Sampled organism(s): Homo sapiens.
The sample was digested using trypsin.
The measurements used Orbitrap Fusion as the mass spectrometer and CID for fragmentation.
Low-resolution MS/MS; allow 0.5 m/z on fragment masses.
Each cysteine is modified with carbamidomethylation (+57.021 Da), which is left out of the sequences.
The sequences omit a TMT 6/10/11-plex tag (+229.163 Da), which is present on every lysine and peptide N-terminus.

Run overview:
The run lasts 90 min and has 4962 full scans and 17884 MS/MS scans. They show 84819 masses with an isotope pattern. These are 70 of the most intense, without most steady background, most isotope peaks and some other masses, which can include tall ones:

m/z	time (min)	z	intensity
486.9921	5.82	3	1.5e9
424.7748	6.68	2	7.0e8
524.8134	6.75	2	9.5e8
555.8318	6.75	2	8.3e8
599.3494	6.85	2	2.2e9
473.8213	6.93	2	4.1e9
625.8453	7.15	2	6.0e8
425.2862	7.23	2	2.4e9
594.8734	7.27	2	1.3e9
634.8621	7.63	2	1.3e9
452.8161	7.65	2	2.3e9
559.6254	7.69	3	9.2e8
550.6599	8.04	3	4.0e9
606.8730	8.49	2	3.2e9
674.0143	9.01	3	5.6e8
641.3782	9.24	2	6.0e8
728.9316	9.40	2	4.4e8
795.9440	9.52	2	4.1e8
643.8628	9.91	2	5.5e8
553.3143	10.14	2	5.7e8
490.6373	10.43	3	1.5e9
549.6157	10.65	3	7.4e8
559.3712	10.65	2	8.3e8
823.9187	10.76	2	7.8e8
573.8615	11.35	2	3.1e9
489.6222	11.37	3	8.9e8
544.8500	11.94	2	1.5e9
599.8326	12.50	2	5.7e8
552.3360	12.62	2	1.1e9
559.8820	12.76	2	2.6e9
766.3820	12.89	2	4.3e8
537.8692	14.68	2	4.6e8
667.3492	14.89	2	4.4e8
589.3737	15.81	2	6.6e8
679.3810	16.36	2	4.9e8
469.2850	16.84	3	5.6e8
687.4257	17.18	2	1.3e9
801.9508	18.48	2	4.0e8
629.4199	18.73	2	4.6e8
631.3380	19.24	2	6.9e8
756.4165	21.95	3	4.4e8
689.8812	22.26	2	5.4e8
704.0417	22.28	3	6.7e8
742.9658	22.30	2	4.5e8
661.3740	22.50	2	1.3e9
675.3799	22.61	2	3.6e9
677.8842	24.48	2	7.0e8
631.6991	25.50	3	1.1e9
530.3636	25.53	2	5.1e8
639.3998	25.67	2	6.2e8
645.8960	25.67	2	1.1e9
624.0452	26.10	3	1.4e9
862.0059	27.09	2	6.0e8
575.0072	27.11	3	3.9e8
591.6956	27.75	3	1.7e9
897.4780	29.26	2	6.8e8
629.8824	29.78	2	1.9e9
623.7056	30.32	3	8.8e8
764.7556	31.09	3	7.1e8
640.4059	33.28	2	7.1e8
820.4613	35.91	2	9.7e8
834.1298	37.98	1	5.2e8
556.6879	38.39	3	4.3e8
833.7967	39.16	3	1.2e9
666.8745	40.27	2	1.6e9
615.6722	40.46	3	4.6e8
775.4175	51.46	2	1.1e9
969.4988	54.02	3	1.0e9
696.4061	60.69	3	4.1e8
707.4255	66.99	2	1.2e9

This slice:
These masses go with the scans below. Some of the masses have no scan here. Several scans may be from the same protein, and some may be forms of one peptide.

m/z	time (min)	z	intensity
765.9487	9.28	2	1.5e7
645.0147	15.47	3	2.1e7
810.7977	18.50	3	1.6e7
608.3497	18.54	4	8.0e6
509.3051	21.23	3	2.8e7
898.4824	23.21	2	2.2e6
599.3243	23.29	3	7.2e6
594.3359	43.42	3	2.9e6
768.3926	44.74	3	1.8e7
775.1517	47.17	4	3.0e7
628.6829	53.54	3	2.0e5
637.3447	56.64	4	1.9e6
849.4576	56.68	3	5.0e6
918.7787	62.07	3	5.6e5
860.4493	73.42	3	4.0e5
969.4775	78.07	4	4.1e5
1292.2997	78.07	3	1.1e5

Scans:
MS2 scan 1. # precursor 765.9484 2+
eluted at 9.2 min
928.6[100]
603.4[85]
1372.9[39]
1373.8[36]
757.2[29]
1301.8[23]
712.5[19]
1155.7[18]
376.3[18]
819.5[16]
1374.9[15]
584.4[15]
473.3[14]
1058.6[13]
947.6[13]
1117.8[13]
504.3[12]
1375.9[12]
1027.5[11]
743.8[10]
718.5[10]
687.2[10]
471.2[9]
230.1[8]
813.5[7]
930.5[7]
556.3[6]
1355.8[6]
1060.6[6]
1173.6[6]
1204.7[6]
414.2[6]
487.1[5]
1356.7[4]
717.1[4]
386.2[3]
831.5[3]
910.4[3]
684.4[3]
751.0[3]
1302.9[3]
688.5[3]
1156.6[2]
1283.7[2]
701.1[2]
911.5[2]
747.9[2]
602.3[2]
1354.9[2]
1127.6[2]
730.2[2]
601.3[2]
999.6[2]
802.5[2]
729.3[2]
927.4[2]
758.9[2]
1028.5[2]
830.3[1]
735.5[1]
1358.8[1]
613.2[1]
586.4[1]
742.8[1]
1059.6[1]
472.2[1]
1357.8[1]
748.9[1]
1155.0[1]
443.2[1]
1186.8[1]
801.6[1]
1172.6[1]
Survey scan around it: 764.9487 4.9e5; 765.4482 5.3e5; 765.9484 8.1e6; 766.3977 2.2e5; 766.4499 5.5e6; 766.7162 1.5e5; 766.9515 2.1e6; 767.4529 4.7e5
Candidate peptides: {"PSGLQTDVQK": "99%"}
Fragment annotation: 376.3 [y1], 386.2 [a2], 414.2 [b2], 471.2 [b3], 472.2 [b3 isotope], 504.3 [y2], 556.3 [a4], 584.4 [b4], 603.4 [y3], 684.4 [a5], 712.5 [b5], 718.5 [y4], 757.2 [precursor-H2O++], 813.5 [b6], 819.5 [y5], 910.4 [b7-H2O], 928.6 [b7], 930.5 [y6-NH3], 947.6 [y6], 1027.5 [b8], 1028.5 [b8 isotope], 1060.6 [y7], 1117.8 [y8], 1155.7 [b9], 1156.6 [b9 isotope], 1204.7 [y9]

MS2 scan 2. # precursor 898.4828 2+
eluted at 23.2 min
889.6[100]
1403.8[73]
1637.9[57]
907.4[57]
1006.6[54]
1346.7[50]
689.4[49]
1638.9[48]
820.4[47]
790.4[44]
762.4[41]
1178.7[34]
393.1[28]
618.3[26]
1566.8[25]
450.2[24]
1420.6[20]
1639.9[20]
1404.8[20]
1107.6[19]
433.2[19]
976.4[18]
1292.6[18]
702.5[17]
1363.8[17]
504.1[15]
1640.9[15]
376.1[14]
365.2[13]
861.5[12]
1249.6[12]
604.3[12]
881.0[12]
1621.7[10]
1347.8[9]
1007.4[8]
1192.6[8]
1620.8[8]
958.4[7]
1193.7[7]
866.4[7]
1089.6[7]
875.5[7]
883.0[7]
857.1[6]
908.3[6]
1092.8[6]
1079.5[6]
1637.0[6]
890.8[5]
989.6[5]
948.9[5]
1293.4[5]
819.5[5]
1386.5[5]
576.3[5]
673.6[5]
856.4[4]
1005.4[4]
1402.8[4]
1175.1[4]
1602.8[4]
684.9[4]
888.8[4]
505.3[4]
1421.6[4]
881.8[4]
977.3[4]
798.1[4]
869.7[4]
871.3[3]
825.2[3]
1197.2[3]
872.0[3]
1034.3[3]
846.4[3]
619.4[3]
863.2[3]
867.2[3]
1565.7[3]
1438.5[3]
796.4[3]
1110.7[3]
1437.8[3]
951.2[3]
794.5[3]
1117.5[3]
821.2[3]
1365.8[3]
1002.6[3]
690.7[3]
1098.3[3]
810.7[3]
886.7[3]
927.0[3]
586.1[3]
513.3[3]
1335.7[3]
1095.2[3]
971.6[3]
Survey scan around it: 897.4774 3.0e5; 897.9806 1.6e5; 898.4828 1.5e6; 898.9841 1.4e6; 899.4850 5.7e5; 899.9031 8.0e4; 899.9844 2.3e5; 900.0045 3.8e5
Candidate peptides: {"YGPGWVSMANAGK": "99%"}
Fragment annotation: 365.2 [a1], 376.1 [y1], 393.1 [b1], 433.2 [y2], 450.2 [b2], 576.3 [a4], 604.3 [b4], 618.3 [y4], 619.4 [y4 isotope], 689.4 [y5], 702.5 [y12++], 762.4 [a5], 790.4 [b5], 820.4 [y6], 821.2 [y6 isotope], 889.6 [precursor-H2O++], 907.4 [y7], 908.3 [y7 isotope], 958.4 [b7-H2O], 976.4 [b7], 977.3 [b7 isotope], 989.6 [y8-NH3], 1006.6 [y8], 1107.6 [b8], 1178.7 [b9], 1192.6 [y9], 1249.6 [y10], 1292.6 [b10], 1335.7 [a11], 1346.7 [y11], 1347.8 [y11 isotope], 1363.8 [b11], 1403.8 [y12], 1404.8 [y12 isotope], 1420.6 [b12], 1421.6 [b12 isotope]

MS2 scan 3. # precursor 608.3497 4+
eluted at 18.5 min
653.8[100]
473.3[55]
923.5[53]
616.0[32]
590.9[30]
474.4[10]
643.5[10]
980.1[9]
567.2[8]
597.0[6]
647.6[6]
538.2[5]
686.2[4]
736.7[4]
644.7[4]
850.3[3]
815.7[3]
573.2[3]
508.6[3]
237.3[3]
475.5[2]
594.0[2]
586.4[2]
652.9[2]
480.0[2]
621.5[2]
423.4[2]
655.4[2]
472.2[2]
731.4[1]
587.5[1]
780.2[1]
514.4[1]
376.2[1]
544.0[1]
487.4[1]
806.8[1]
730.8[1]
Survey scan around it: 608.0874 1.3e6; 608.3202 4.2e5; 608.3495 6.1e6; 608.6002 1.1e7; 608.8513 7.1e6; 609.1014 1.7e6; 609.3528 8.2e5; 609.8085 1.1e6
Candidate peptides: {"PRPPPALGPEETSASAGLPK": "99%"}
Fragment annotation: 237.3 [y2++], 473.3 [y2], 474.4 [y2 isotope], 508.6 [b8++], 586.4 [y3], 643.5 [y4], 686.2 [b11++], 815.7 [b14++]

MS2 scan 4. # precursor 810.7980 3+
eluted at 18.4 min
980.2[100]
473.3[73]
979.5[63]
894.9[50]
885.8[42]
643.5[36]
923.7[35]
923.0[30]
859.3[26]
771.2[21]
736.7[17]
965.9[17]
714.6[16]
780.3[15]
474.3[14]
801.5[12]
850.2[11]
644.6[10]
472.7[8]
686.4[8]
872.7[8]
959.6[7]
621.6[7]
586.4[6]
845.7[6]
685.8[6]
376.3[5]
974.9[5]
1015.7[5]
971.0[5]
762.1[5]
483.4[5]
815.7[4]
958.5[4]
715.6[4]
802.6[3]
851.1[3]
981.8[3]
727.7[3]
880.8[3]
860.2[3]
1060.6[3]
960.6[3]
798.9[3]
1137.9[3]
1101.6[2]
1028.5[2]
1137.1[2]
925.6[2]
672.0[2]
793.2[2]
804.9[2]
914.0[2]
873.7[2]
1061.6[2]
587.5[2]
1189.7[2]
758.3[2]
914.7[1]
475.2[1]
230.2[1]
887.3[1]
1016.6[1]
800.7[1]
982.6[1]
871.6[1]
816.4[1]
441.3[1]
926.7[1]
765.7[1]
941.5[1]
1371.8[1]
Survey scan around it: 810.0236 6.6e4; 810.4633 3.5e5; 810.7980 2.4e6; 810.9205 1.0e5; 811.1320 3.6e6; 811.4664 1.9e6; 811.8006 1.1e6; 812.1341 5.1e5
Same neutral mass as scan 3, at another charge and at about the same time. Shared peaks include scan 3's b11++, b14++, y2, y3 and y4.
Candidate peptides: {"PRPPPALGPEETSASAGLPK": "99%"}
Fragment annotation: 376.3 [y1], 473.3 [y2], 474.3 [y2 isotope], 483.4 [b2], 586.4 [y3], 587.5 [y3 isotope], 621.6 [b10++], 643.5 [y4], 644.6 [y4 isotope], 685.8 [b11++], 714.6 [y5], 715.6 [y5 isotope], 736.7 [b12++], 771.2 [b13-H2O++ or b13-NH3++], 780.3 [b13++], 801.5 [y6], 802.6 [y6 isotope], 815.7 [b14++], 845.7 [b6], 850.2 [b15-H2O++], 859.3 [b15++], 872.7 [y7], 873.7 [y7 isotope], 894.9 [b16++], 923.0 [b17++], 958.5 [b7], 959.6 [y8], 960.6 [y8 isotope], 974.9 [y18++], 979.5 [b18++], 1015.7 [b8], 1016.6 [b8 isotope], 1060.6 [y9], 1061.6 [y9 isotope], 1189.7 [y10]

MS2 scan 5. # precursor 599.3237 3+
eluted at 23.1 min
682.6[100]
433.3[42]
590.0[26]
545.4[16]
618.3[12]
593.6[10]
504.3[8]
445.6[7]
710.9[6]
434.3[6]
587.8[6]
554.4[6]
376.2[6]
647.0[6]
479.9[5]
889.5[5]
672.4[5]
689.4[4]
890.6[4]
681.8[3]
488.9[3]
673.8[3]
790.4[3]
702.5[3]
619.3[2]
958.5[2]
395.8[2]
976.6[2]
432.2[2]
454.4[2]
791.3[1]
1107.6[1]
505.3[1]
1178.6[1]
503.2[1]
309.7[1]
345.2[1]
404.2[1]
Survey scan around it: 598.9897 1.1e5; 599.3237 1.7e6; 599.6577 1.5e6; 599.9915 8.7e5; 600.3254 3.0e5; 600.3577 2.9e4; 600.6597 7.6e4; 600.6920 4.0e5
The same neutral mass as scan 2, at another charge and at about the same time. Recurring here: scan 2's b5, b7, b8, b9, y1, y2, y4 and y5.
Candidate peptides: {"YGPGWVSMANAGK": "99%"}
Fragment annotation: 376.2 [y1], 433.3 [y2], 434.3 [y2 isotope], 479.9 [b7-H2O++], 488.9 [b7++], 504.3 [y3], 505.3 [y3 isotope], 545.4 [b8-H2O++], 554.4 [b8++], 587.8 [y9-H2O++], 590.0 [b9++], 593.6 [precursor-H2O+++], 618.3 [y4], 619.3 [y4 isotope], 647.0 [b10++], 672.4 [y5-NH3], 682.6 [b11++], 689.4 [y5], 710.9 [b12++], 790.4 [b5], 791.3 [b5 isotope], 889.5 [b6], 958.5 [b7-H2O], 976.6 [b7], 1107.6 [b8], 1178.6 [b9]

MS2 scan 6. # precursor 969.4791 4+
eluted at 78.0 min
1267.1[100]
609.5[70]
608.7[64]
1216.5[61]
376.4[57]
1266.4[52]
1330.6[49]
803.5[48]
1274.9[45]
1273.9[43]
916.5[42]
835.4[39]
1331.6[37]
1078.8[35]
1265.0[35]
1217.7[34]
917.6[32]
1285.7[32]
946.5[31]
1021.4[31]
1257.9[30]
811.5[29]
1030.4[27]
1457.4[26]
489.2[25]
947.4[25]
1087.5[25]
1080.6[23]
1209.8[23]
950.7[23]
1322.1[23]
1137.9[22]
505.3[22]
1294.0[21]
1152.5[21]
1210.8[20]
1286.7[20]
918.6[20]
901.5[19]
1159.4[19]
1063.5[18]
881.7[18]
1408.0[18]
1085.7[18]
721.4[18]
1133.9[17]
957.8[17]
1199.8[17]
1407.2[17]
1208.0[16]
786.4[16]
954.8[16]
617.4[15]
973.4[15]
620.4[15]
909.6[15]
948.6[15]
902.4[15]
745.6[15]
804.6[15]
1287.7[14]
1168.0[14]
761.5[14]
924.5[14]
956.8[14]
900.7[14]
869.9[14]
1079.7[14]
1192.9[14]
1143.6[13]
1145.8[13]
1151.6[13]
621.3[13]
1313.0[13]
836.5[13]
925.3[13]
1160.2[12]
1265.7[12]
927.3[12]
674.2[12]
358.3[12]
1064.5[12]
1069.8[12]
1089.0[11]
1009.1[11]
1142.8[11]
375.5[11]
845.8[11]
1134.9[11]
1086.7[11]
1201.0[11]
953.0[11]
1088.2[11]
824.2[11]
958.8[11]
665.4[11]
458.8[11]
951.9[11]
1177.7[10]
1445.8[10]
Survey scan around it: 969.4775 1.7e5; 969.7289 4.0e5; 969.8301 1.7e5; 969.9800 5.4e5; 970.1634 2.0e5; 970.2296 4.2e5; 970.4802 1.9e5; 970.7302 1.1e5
Candidate peptides: {"QMGQEIGNELDEQNEIIDDLANLVENTDEK": "99%"}
Fragment annotation: 358.3 [b1 or y1-H2O], 376.4 [y1], 489.2 [b2], 505.3 [y2], 620.4 [y3], 674.2 [b4], 721.4 [y4], 803.5 [b5], 804.6 [b5 isotope], 835.4 [y5], 836.5 [y5 isotope], 909.6 [y14++], 916.5 [b6], 973.4 [b7], 1063.5 [y7], 1064.5 [y7 isotope], 1087.5 [b8 or y17++], 1143.6 [b18++], 1151.6 [y18++], 1216.5 [b9 or y19++], 1257.9 [b20++], 1273.9 [y20++], 1330.6 [y21++]

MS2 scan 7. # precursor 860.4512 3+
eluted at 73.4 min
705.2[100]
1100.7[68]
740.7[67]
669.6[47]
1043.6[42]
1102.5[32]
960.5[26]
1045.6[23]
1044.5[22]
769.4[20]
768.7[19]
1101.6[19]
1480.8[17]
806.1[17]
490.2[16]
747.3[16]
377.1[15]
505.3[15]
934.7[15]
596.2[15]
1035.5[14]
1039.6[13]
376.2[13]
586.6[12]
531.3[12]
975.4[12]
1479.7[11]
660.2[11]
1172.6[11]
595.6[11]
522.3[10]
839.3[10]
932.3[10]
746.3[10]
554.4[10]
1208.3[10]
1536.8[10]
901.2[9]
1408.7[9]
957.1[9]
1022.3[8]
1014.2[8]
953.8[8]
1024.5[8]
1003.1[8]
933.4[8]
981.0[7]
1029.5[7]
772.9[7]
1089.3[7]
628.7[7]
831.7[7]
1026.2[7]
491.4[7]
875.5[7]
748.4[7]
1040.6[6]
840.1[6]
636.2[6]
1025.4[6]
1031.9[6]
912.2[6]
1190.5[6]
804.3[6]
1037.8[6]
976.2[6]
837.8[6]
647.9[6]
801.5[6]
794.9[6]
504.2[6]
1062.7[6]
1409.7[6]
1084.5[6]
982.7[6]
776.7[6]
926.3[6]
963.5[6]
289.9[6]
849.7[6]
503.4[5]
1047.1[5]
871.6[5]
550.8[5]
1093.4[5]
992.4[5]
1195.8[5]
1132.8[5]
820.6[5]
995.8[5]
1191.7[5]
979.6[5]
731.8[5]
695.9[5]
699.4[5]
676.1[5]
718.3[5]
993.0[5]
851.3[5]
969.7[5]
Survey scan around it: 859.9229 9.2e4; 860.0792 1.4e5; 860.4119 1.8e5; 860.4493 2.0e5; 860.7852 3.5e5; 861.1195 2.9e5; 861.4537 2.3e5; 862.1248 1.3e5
Candidate peptides: {"FPLMTIEEFAAGPAQSGILSDR": "99%"}
Fragment annotation: 377.1 [y3 or b1], 490.2 [y4], 491.4 [y4 isotope], 522.3 [y10++], 531.3 [b7++], 550.8 [y11++], 586.6 [y12++], 660.2 [y6], 669.6 [b9++], 705.2 [b10++], 718.3 [b4], 740.7 [b11++], 747.3 [y7], 748.4 [y7 isotope], 768.7 [b12++], 875.5 [y8], 932.3 [b6], 933.4 [b6 isotope], 960.5 [b16++], 1043.6 [y10], 1044.5 [y10 isotope], 1045.6 [b18++], 1100.7 [y11], 1101.6 [y11 isotope], 1102.5 [y21++ or b19++], 1172.6 [b8-H2O], 1190.5 [b8], 1191.7 [b8 isotope], 1408.7 [b10], 1409.7 [b10 isotope], 1479.7 [b11], 1536.8 [b12]

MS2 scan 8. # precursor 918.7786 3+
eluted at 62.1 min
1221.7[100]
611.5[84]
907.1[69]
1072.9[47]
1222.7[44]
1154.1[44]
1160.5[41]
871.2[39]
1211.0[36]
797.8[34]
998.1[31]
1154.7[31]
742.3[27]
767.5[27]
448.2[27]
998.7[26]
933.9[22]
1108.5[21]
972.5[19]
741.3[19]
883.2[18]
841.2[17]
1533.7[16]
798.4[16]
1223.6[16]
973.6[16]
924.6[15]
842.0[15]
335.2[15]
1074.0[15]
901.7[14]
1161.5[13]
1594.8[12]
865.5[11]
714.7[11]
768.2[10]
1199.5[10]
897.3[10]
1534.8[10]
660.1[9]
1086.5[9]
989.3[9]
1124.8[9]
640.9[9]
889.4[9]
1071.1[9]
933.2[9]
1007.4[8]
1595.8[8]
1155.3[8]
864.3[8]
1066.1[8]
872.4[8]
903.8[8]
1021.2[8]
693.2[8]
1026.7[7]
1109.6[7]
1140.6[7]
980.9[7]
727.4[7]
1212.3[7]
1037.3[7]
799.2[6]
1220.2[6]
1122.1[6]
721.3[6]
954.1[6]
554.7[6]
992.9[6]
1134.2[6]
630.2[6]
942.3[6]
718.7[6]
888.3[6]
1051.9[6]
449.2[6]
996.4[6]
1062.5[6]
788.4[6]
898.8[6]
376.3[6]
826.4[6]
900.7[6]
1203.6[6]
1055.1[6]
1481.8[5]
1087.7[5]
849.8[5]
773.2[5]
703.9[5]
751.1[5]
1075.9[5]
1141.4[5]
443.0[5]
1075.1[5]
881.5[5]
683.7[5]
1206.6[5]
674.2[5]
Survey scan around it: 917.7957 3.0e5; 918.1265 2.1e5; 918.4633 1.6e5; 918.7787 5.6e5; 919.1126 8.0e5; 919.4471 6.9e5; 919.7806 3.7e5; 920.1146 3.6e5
Candidate peptides: {"AFSSEIEDLPYLSTTEMYLCR": "99%"}
Fragment annotation: 335.2 [y2], 448.2 [y3 or b2], 611.5 [b9++ or y4], 660.1 [b10++], 741.3 [b11++], 742.3 [y5], 767.5 [y12++], 797.8 [b12++], 864.3 [b6], 871.2 [y6], 881.5 [y14++], 883.2 [b14-H2O++], 972.5 [y7], 998.1 [b16-H2O++], 1007.4 [b16++], 1072.9 [b17++], 1108.5 [b8], 1109.6 [b8 isotope], 1154.1 [y19++ or b18++], 1160.5 [y9], 1161.5 [y9 isotope], 1203.6 [b9-H2O], 1211.0 [b19++], 1221.7 [b9], 1222.7 [b9 isotope], 1481.8 [b11], 1533.7 [y12], 1534.8 [y12 isotope], 1594.8 [b12], 1595.8 [b12 isotope]

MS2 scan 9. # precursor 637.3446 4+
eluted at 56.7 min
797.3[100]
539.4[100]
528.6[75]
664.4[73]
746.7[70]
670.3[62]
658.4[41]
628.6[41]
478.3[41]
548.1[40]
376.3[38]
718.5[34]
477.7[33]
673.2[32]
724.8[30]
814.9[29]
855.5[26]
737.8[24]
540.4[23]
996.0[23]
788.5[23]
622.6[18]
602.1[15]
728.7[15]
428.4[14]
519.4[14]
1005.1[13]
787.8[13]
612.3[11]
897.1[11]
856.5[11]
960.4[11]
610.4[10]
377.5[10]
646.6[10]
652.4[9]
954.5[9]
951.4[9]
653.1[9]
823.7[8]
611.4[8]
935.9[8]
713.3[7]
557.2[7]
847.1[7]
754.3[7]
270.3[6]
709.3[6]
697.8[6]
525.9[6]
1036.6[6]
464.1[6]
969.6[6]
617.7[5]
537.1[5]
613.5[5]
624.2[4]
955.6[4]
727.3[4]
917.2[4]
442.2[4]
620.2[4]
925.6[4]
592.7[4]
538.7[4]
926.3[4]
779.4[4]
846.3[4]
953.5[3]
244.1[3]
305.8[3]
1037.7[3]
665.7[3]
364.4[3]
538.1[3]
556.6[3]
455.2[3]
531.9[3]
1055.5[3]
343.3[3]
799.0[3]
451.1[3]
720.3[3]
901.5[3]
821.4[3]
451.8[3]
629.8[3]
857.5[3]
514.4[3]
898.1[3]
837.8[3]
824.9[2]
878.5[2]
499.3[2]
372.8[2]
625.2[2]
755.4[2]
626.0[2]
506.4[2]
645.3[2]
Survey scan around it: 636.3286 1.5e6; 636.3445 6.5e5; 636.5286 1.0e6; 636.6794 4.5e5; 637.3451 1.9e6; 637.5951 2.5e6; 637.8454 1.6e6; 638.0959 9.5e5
Candidate peptides: {"IVGLDQVTGMTETAFGSAYK": "99%"}
Fragment annotation: 343.3 [b1], 376.3 [y1], 428.4 [b6++], 442.2 [b2], 499.3 [b3], 539.4 [y2], 540.4 [y2 isotope], 602.1 [y9++], 610.4 [y3], 612.3 [b4], 613.5 [b4 isotope], 622.6 [b10++], 652.4 [y10++], 673.2 [b11++], 728.7 [b12-H2O++], 746.7 [y12++], 754.3 [y5], 755.4 [y5 isotope], 787.8 [b13++ or y13-H2O++], 797.3 [y13++], 823.7 [b14++], 855.5 [b6], 856.5 [b6 isotope], 897.1 [b15++], 954.5 [b7 or y7-H2O]

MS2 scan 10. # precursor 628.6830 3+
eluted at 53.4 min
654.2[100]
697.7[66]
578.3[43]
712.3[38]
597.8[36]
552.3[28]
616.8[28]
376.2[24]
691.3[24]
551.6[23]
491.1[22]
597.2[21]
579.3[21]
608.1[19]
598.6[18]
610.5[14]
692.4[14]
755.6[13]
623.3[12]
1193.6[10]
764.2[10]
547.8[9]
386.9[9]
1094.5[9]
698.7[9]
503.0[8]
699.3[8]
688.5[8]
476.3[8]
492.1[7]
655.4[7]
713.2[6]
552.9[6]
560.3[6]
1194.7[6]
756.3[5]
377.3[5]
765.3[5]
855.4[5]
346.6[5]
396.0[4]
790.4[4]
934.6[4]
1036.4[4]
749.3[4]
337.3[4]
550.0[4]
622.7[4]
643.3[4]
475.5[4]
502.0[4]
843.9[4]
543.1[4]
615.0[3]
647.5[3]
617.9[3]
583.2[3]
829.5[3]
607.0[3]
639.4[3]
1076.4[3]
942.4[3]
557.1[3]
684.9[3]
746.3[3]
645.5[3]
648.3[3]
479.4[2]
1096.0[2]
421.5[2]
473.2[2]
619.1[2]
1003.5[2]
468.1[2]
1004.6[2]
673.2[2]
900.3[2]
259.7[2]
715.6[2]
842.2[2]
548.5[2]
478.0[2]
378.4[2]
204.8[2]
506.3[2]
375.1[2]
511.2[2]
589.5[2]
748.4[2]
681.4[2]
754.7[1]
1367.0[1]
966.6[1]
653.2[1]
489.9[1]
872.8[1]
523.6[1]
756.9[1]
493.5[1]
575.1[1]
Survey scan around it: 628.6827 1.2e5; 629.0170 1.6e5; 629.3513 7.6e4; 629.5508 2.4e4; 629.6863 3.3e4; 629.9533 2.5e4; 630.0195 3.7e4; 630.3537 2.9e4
Candidate peptides: {"YILEWCVLSDK": "99%"}
Fragment annotation: 376.2 [y1], 377.3 [y1 isotope], 386.9 [y5-H2O++], 491.1 [y2], 492.1 [y2 isotope], 506.3 [b2], 547.8 [b6++], 578.3 [y3], 579.3 [y3 isotope], 597.8 [b7++], 654.2 [b8++], 691.3 [y4], 692.4 [y4 isotope], 697.7 [b9++], 748.4 [b4], 790.4 [y5], 934.6 [b5], 1094.5 [b6], 1193.6 [b7], 1194.7 [b7 isotope]

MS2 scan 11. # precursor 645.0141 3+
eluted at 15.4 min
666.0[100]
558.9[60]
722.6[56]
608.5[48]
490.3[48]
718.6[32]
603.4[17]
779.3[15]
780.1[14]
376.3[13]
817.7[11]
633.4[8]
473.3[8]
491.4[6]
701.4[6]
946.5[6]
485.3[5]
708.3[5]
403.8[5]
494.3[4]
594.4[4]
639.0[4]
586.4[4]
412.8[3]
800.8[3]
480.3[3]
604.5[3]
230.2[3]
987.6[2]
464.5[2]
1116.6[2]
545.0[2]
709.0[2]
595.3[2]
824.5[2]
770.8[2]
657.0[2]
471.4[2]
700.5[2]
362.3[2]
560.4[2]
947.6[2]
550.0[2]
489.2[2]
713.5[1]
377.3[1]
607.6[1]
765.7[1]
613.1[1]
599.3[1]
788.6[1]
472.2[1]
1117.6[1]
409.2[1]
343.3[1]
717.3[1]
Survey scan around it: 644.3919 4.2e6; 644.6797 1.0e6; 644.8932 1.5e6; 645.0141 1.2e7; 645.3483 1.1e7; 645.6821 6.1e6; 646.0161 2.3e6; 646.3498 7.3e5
Candidate peptides: {"PHMQTYEVDLNK": "99%"}
Fragment annotation: 376.3 [y1], 377.3 [y1 isotope], 412.8 [b5++], 473.3 [y2-NH3], 485.3 [b6-H2O++], 490.3 [y2], 491.4 [y2 isotope], 494.3 [b6++], 558.9 [b7++], 586.4 [y3-NH3], 603.4 [y3], 604.5 [y3 isotope], 608.5 [b8++], 639.0 [precursor-H2O+++], 666.0 [b9++], 701.4 [y4-NH3], 718.6 [y4], 722.6 [b10++], 779.3 [b11++], 824.5 [b5], 946.5 [y6], 947.6 [y6 isotope], 987.6 [b6], 1116.6 [b7], 1117.6 [b7 isotope]

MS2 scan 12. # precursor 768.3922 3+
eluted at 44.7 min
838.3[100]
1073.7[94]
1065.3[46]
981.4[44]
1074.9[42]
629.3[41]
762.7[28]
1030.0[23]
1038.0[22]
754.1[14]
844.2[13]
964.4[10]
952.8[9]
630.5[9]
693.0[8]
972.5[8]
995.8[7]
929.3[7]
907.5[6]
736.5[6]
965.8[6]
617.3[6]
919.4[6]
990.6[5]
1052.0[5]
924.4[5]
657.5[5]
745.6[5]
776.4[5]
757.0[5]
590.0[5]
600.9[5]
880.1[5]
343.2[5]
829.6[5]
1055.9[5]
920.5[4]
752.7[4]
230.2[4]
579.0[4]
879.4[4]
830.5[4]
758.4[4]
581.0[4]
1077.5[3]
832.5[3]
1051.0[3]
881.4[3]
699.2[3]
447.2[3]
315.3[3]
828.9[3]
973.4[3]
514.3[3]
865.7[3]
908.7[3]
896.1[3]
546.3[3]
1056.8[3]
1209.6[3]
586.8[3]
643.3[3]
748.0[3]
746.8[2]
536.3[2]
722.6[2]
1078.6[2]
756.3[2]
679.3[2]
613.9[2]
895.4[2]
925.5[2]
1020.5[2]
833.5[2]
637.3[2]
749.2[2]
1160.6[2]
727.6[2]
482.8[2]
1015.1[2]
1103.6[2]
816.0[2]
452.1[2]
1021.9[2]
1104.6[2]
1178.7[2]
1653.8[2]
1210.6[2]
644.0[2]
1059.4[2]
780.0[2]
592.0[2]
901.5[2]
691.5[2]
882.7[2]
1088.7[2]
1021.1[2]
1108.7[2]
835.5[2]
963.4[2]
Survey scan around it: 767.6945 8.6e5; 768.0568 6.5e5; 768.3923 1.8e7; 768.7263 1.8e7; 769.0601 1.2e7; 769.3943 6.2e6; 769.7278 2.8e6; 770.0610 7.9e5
Candidate peptides: none found

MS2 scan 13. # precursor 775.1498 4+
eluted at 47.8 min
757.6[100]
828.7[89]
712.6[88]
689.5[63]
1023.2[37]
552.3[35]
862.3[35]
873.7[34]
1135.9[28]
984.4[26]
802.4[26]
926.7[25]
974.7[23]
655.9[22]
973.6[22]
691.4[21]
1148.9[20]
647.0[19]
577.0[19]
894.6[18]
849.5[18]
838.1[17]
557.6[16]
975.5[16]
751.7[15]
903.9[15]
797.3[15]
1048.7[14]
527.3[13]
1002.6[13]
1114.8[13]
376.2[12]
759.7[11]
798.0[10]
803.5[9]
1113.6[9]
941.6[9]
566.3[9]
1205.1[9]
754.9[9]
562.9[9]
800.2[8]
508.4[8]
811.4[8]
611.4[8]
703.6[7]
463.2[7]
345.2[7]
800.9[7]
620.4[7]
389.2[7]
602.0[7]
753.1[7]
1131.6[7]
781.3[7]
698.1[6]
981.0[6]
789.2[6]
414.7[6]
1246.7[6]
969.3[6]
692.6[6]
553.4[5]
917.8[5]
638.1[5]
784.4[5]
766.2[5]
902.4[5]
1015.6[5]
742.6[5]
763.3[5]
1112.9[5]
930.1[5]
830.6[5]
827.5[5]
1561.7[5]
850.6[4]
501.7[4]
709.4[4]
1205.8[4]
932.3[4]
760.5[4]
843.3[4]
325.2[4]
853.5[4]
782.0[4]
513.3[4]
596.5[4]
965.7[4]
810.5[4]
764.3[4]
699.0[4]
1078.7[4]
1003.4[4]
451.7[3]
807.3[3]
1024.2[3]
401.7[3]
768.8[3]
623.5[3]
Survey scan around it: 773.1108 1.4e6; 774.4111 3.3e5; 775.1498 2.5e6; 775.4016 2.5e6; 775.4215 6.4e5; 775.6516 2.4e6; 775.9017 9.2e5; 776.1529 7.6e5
Candidate peptides: {"TFVNHPQVSALLGEEDEEALHYLTR": "99%"}
Fragment annotation: 389.2 [y3], 527.3 [b7++], 552.3 [y4], 553.4 [y4 isotope], 566.3 [y9++], 577.0 [b8++], 655.9 [b10++], 689.5 [y5], 691.4 [b4], 692.6 [b4 isotope], 712.6 [b11++], 753.1 [y12++], 757.6 [y20+++], 781.3 [y13++], 784.4 [y6-H2O], 797.3 [b13++ or y21-H2O+++], 802.4 [y6], 803.5 [y6 isotope], 810.5 [b5-H2O], 811.4 [b5-NH3], 828.7 [b5], 838.1 [y14++], 849.5 [b21+++], 862.3 [b14++], 873.7 [y7], 894.6 [y15++], 903.9 [b22+++], 926.7 [b15++], 930.1 [y16++], 941.6 [b23+++], 973.6 [y17++], 1002.6 [y8], 1003.4 [y8 isotope], 1023.2 [y18++], 1048.7 [b17++], 1131.6 [y9], 1135.9 [y20++], 1148.9 [b19++], 1205.1 [b20++], 1246.7 [y10], 1561.7 [y13]

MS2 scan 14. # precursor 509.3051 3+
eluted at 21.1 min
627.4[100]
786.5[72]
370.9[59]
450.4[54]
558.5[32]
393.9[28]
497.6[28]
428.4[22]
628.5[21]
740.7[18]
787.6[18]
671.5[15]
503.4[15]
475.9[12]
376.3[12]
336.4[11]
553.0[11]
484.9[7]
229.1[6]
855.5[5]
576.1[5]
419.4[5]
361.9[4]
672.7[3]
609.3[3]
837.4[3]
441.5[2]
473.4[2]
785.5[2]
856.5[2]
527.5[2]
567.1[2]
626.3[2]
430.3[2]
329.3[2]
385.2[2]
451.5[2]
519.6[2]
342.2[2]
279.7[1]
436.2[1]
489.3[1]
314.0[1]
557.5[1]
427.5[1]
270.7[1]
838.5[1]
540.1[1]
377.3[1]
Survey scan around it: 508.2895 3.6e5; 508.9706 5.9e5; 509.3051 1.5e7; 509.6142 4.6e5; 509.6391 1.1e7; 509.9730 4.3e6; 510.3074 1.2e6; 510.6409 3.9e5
Candidate peptides: {"VTQLDLD[Dehydrated]GPK": "90%"}
Fragment annotation: 329.3 [b1], 336.4 [b4++], 361.9 [y5-H2O++], 370.9 [y5++], 376.3 [y1], 377.3 [y1 isotope], 393.9 [b5++], 419.4 [y6-H2O++], 428.4 [y6++], 430.3 [b2], 441.5 [b6-H2O++], 450.4 [b6++], 473.4 [y2], 475.9 [y7-H2O++], 484.9 [y7++], 503.4 [precursor-H2O+++], 527.5 [b8++], 558.5 [b3], 609.3 [y4-H2O], 627.4 [y4], 628.5 [y4 isotope], 671.5 [b4], 786.5 [b5], 787.6 [b5 isotope], 855.5 [y6], 856.5 [y6 isotope]

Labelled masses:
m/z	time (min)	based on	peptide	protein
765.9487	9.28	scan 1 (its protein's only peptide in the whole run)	PSGLQTDVQK	INTS14 (rests on one peptide)
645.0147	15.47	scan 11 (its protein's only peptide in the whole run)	PHMQTYEVDLNK	SDHB (rests on one peptide)
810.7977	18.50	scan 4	PRPPPALGPEETSASAGLPK	SET
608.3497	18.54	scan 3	PRPPPALGPEETSASAGLPK	SET
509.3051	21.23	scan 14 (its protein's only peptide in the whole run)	VTQLDLD[Dehydrated]GPK	PDAP1 (rests on one peptide)
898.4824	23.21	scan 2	YGPGWVSMANAGK	PPIB
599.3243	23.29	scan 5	YGPGWVSMANAGK	PPIB
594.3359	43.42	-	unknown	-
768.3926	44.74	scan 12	unknown	-
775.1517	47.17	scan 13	TFVNHPQVSALLGEEDEEALHYLTR	SET
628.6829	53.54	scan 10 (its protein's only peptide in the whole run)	YILEWCVLSDK	IL6ST (rests on one peptide)
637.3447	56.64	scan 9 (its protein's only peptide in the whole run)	IVGLDQVTGMTETAFGSAYK	MYH10 (rests on one peptide)
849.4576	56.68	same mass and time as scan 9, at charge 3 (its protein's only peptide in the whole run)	IVGLDQVTGMTETAFGSAYK	MYH10 (rests on one peptide)
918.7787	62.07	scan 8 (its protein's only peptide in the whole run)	AFSSEIEDLPYLSTTEMYLCR	MSL1 (rests on one peptide)
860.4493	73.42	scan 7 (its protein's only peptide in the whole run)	FPLMTIEEFAAGPAQSGILSDR	BTBD1 (rests on one peptide)
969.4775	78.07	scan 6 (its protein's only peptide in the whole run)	QMGQEIGNELDEQNEIIDDLANLVENTDEK	STX8 (rests on one peptide)
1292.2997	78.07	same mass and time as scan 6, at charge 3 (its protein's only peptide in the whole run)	QMGQEIGNELDEQNEIIDDLANLVENTDEK	STX8 (rests on one peptide)

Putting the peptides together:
- Scans 3, 4 and 13: 2 peptides of Protein SET (SET, Q01105). These scans cover residues 16-35 and 98-122 of its 290 residues.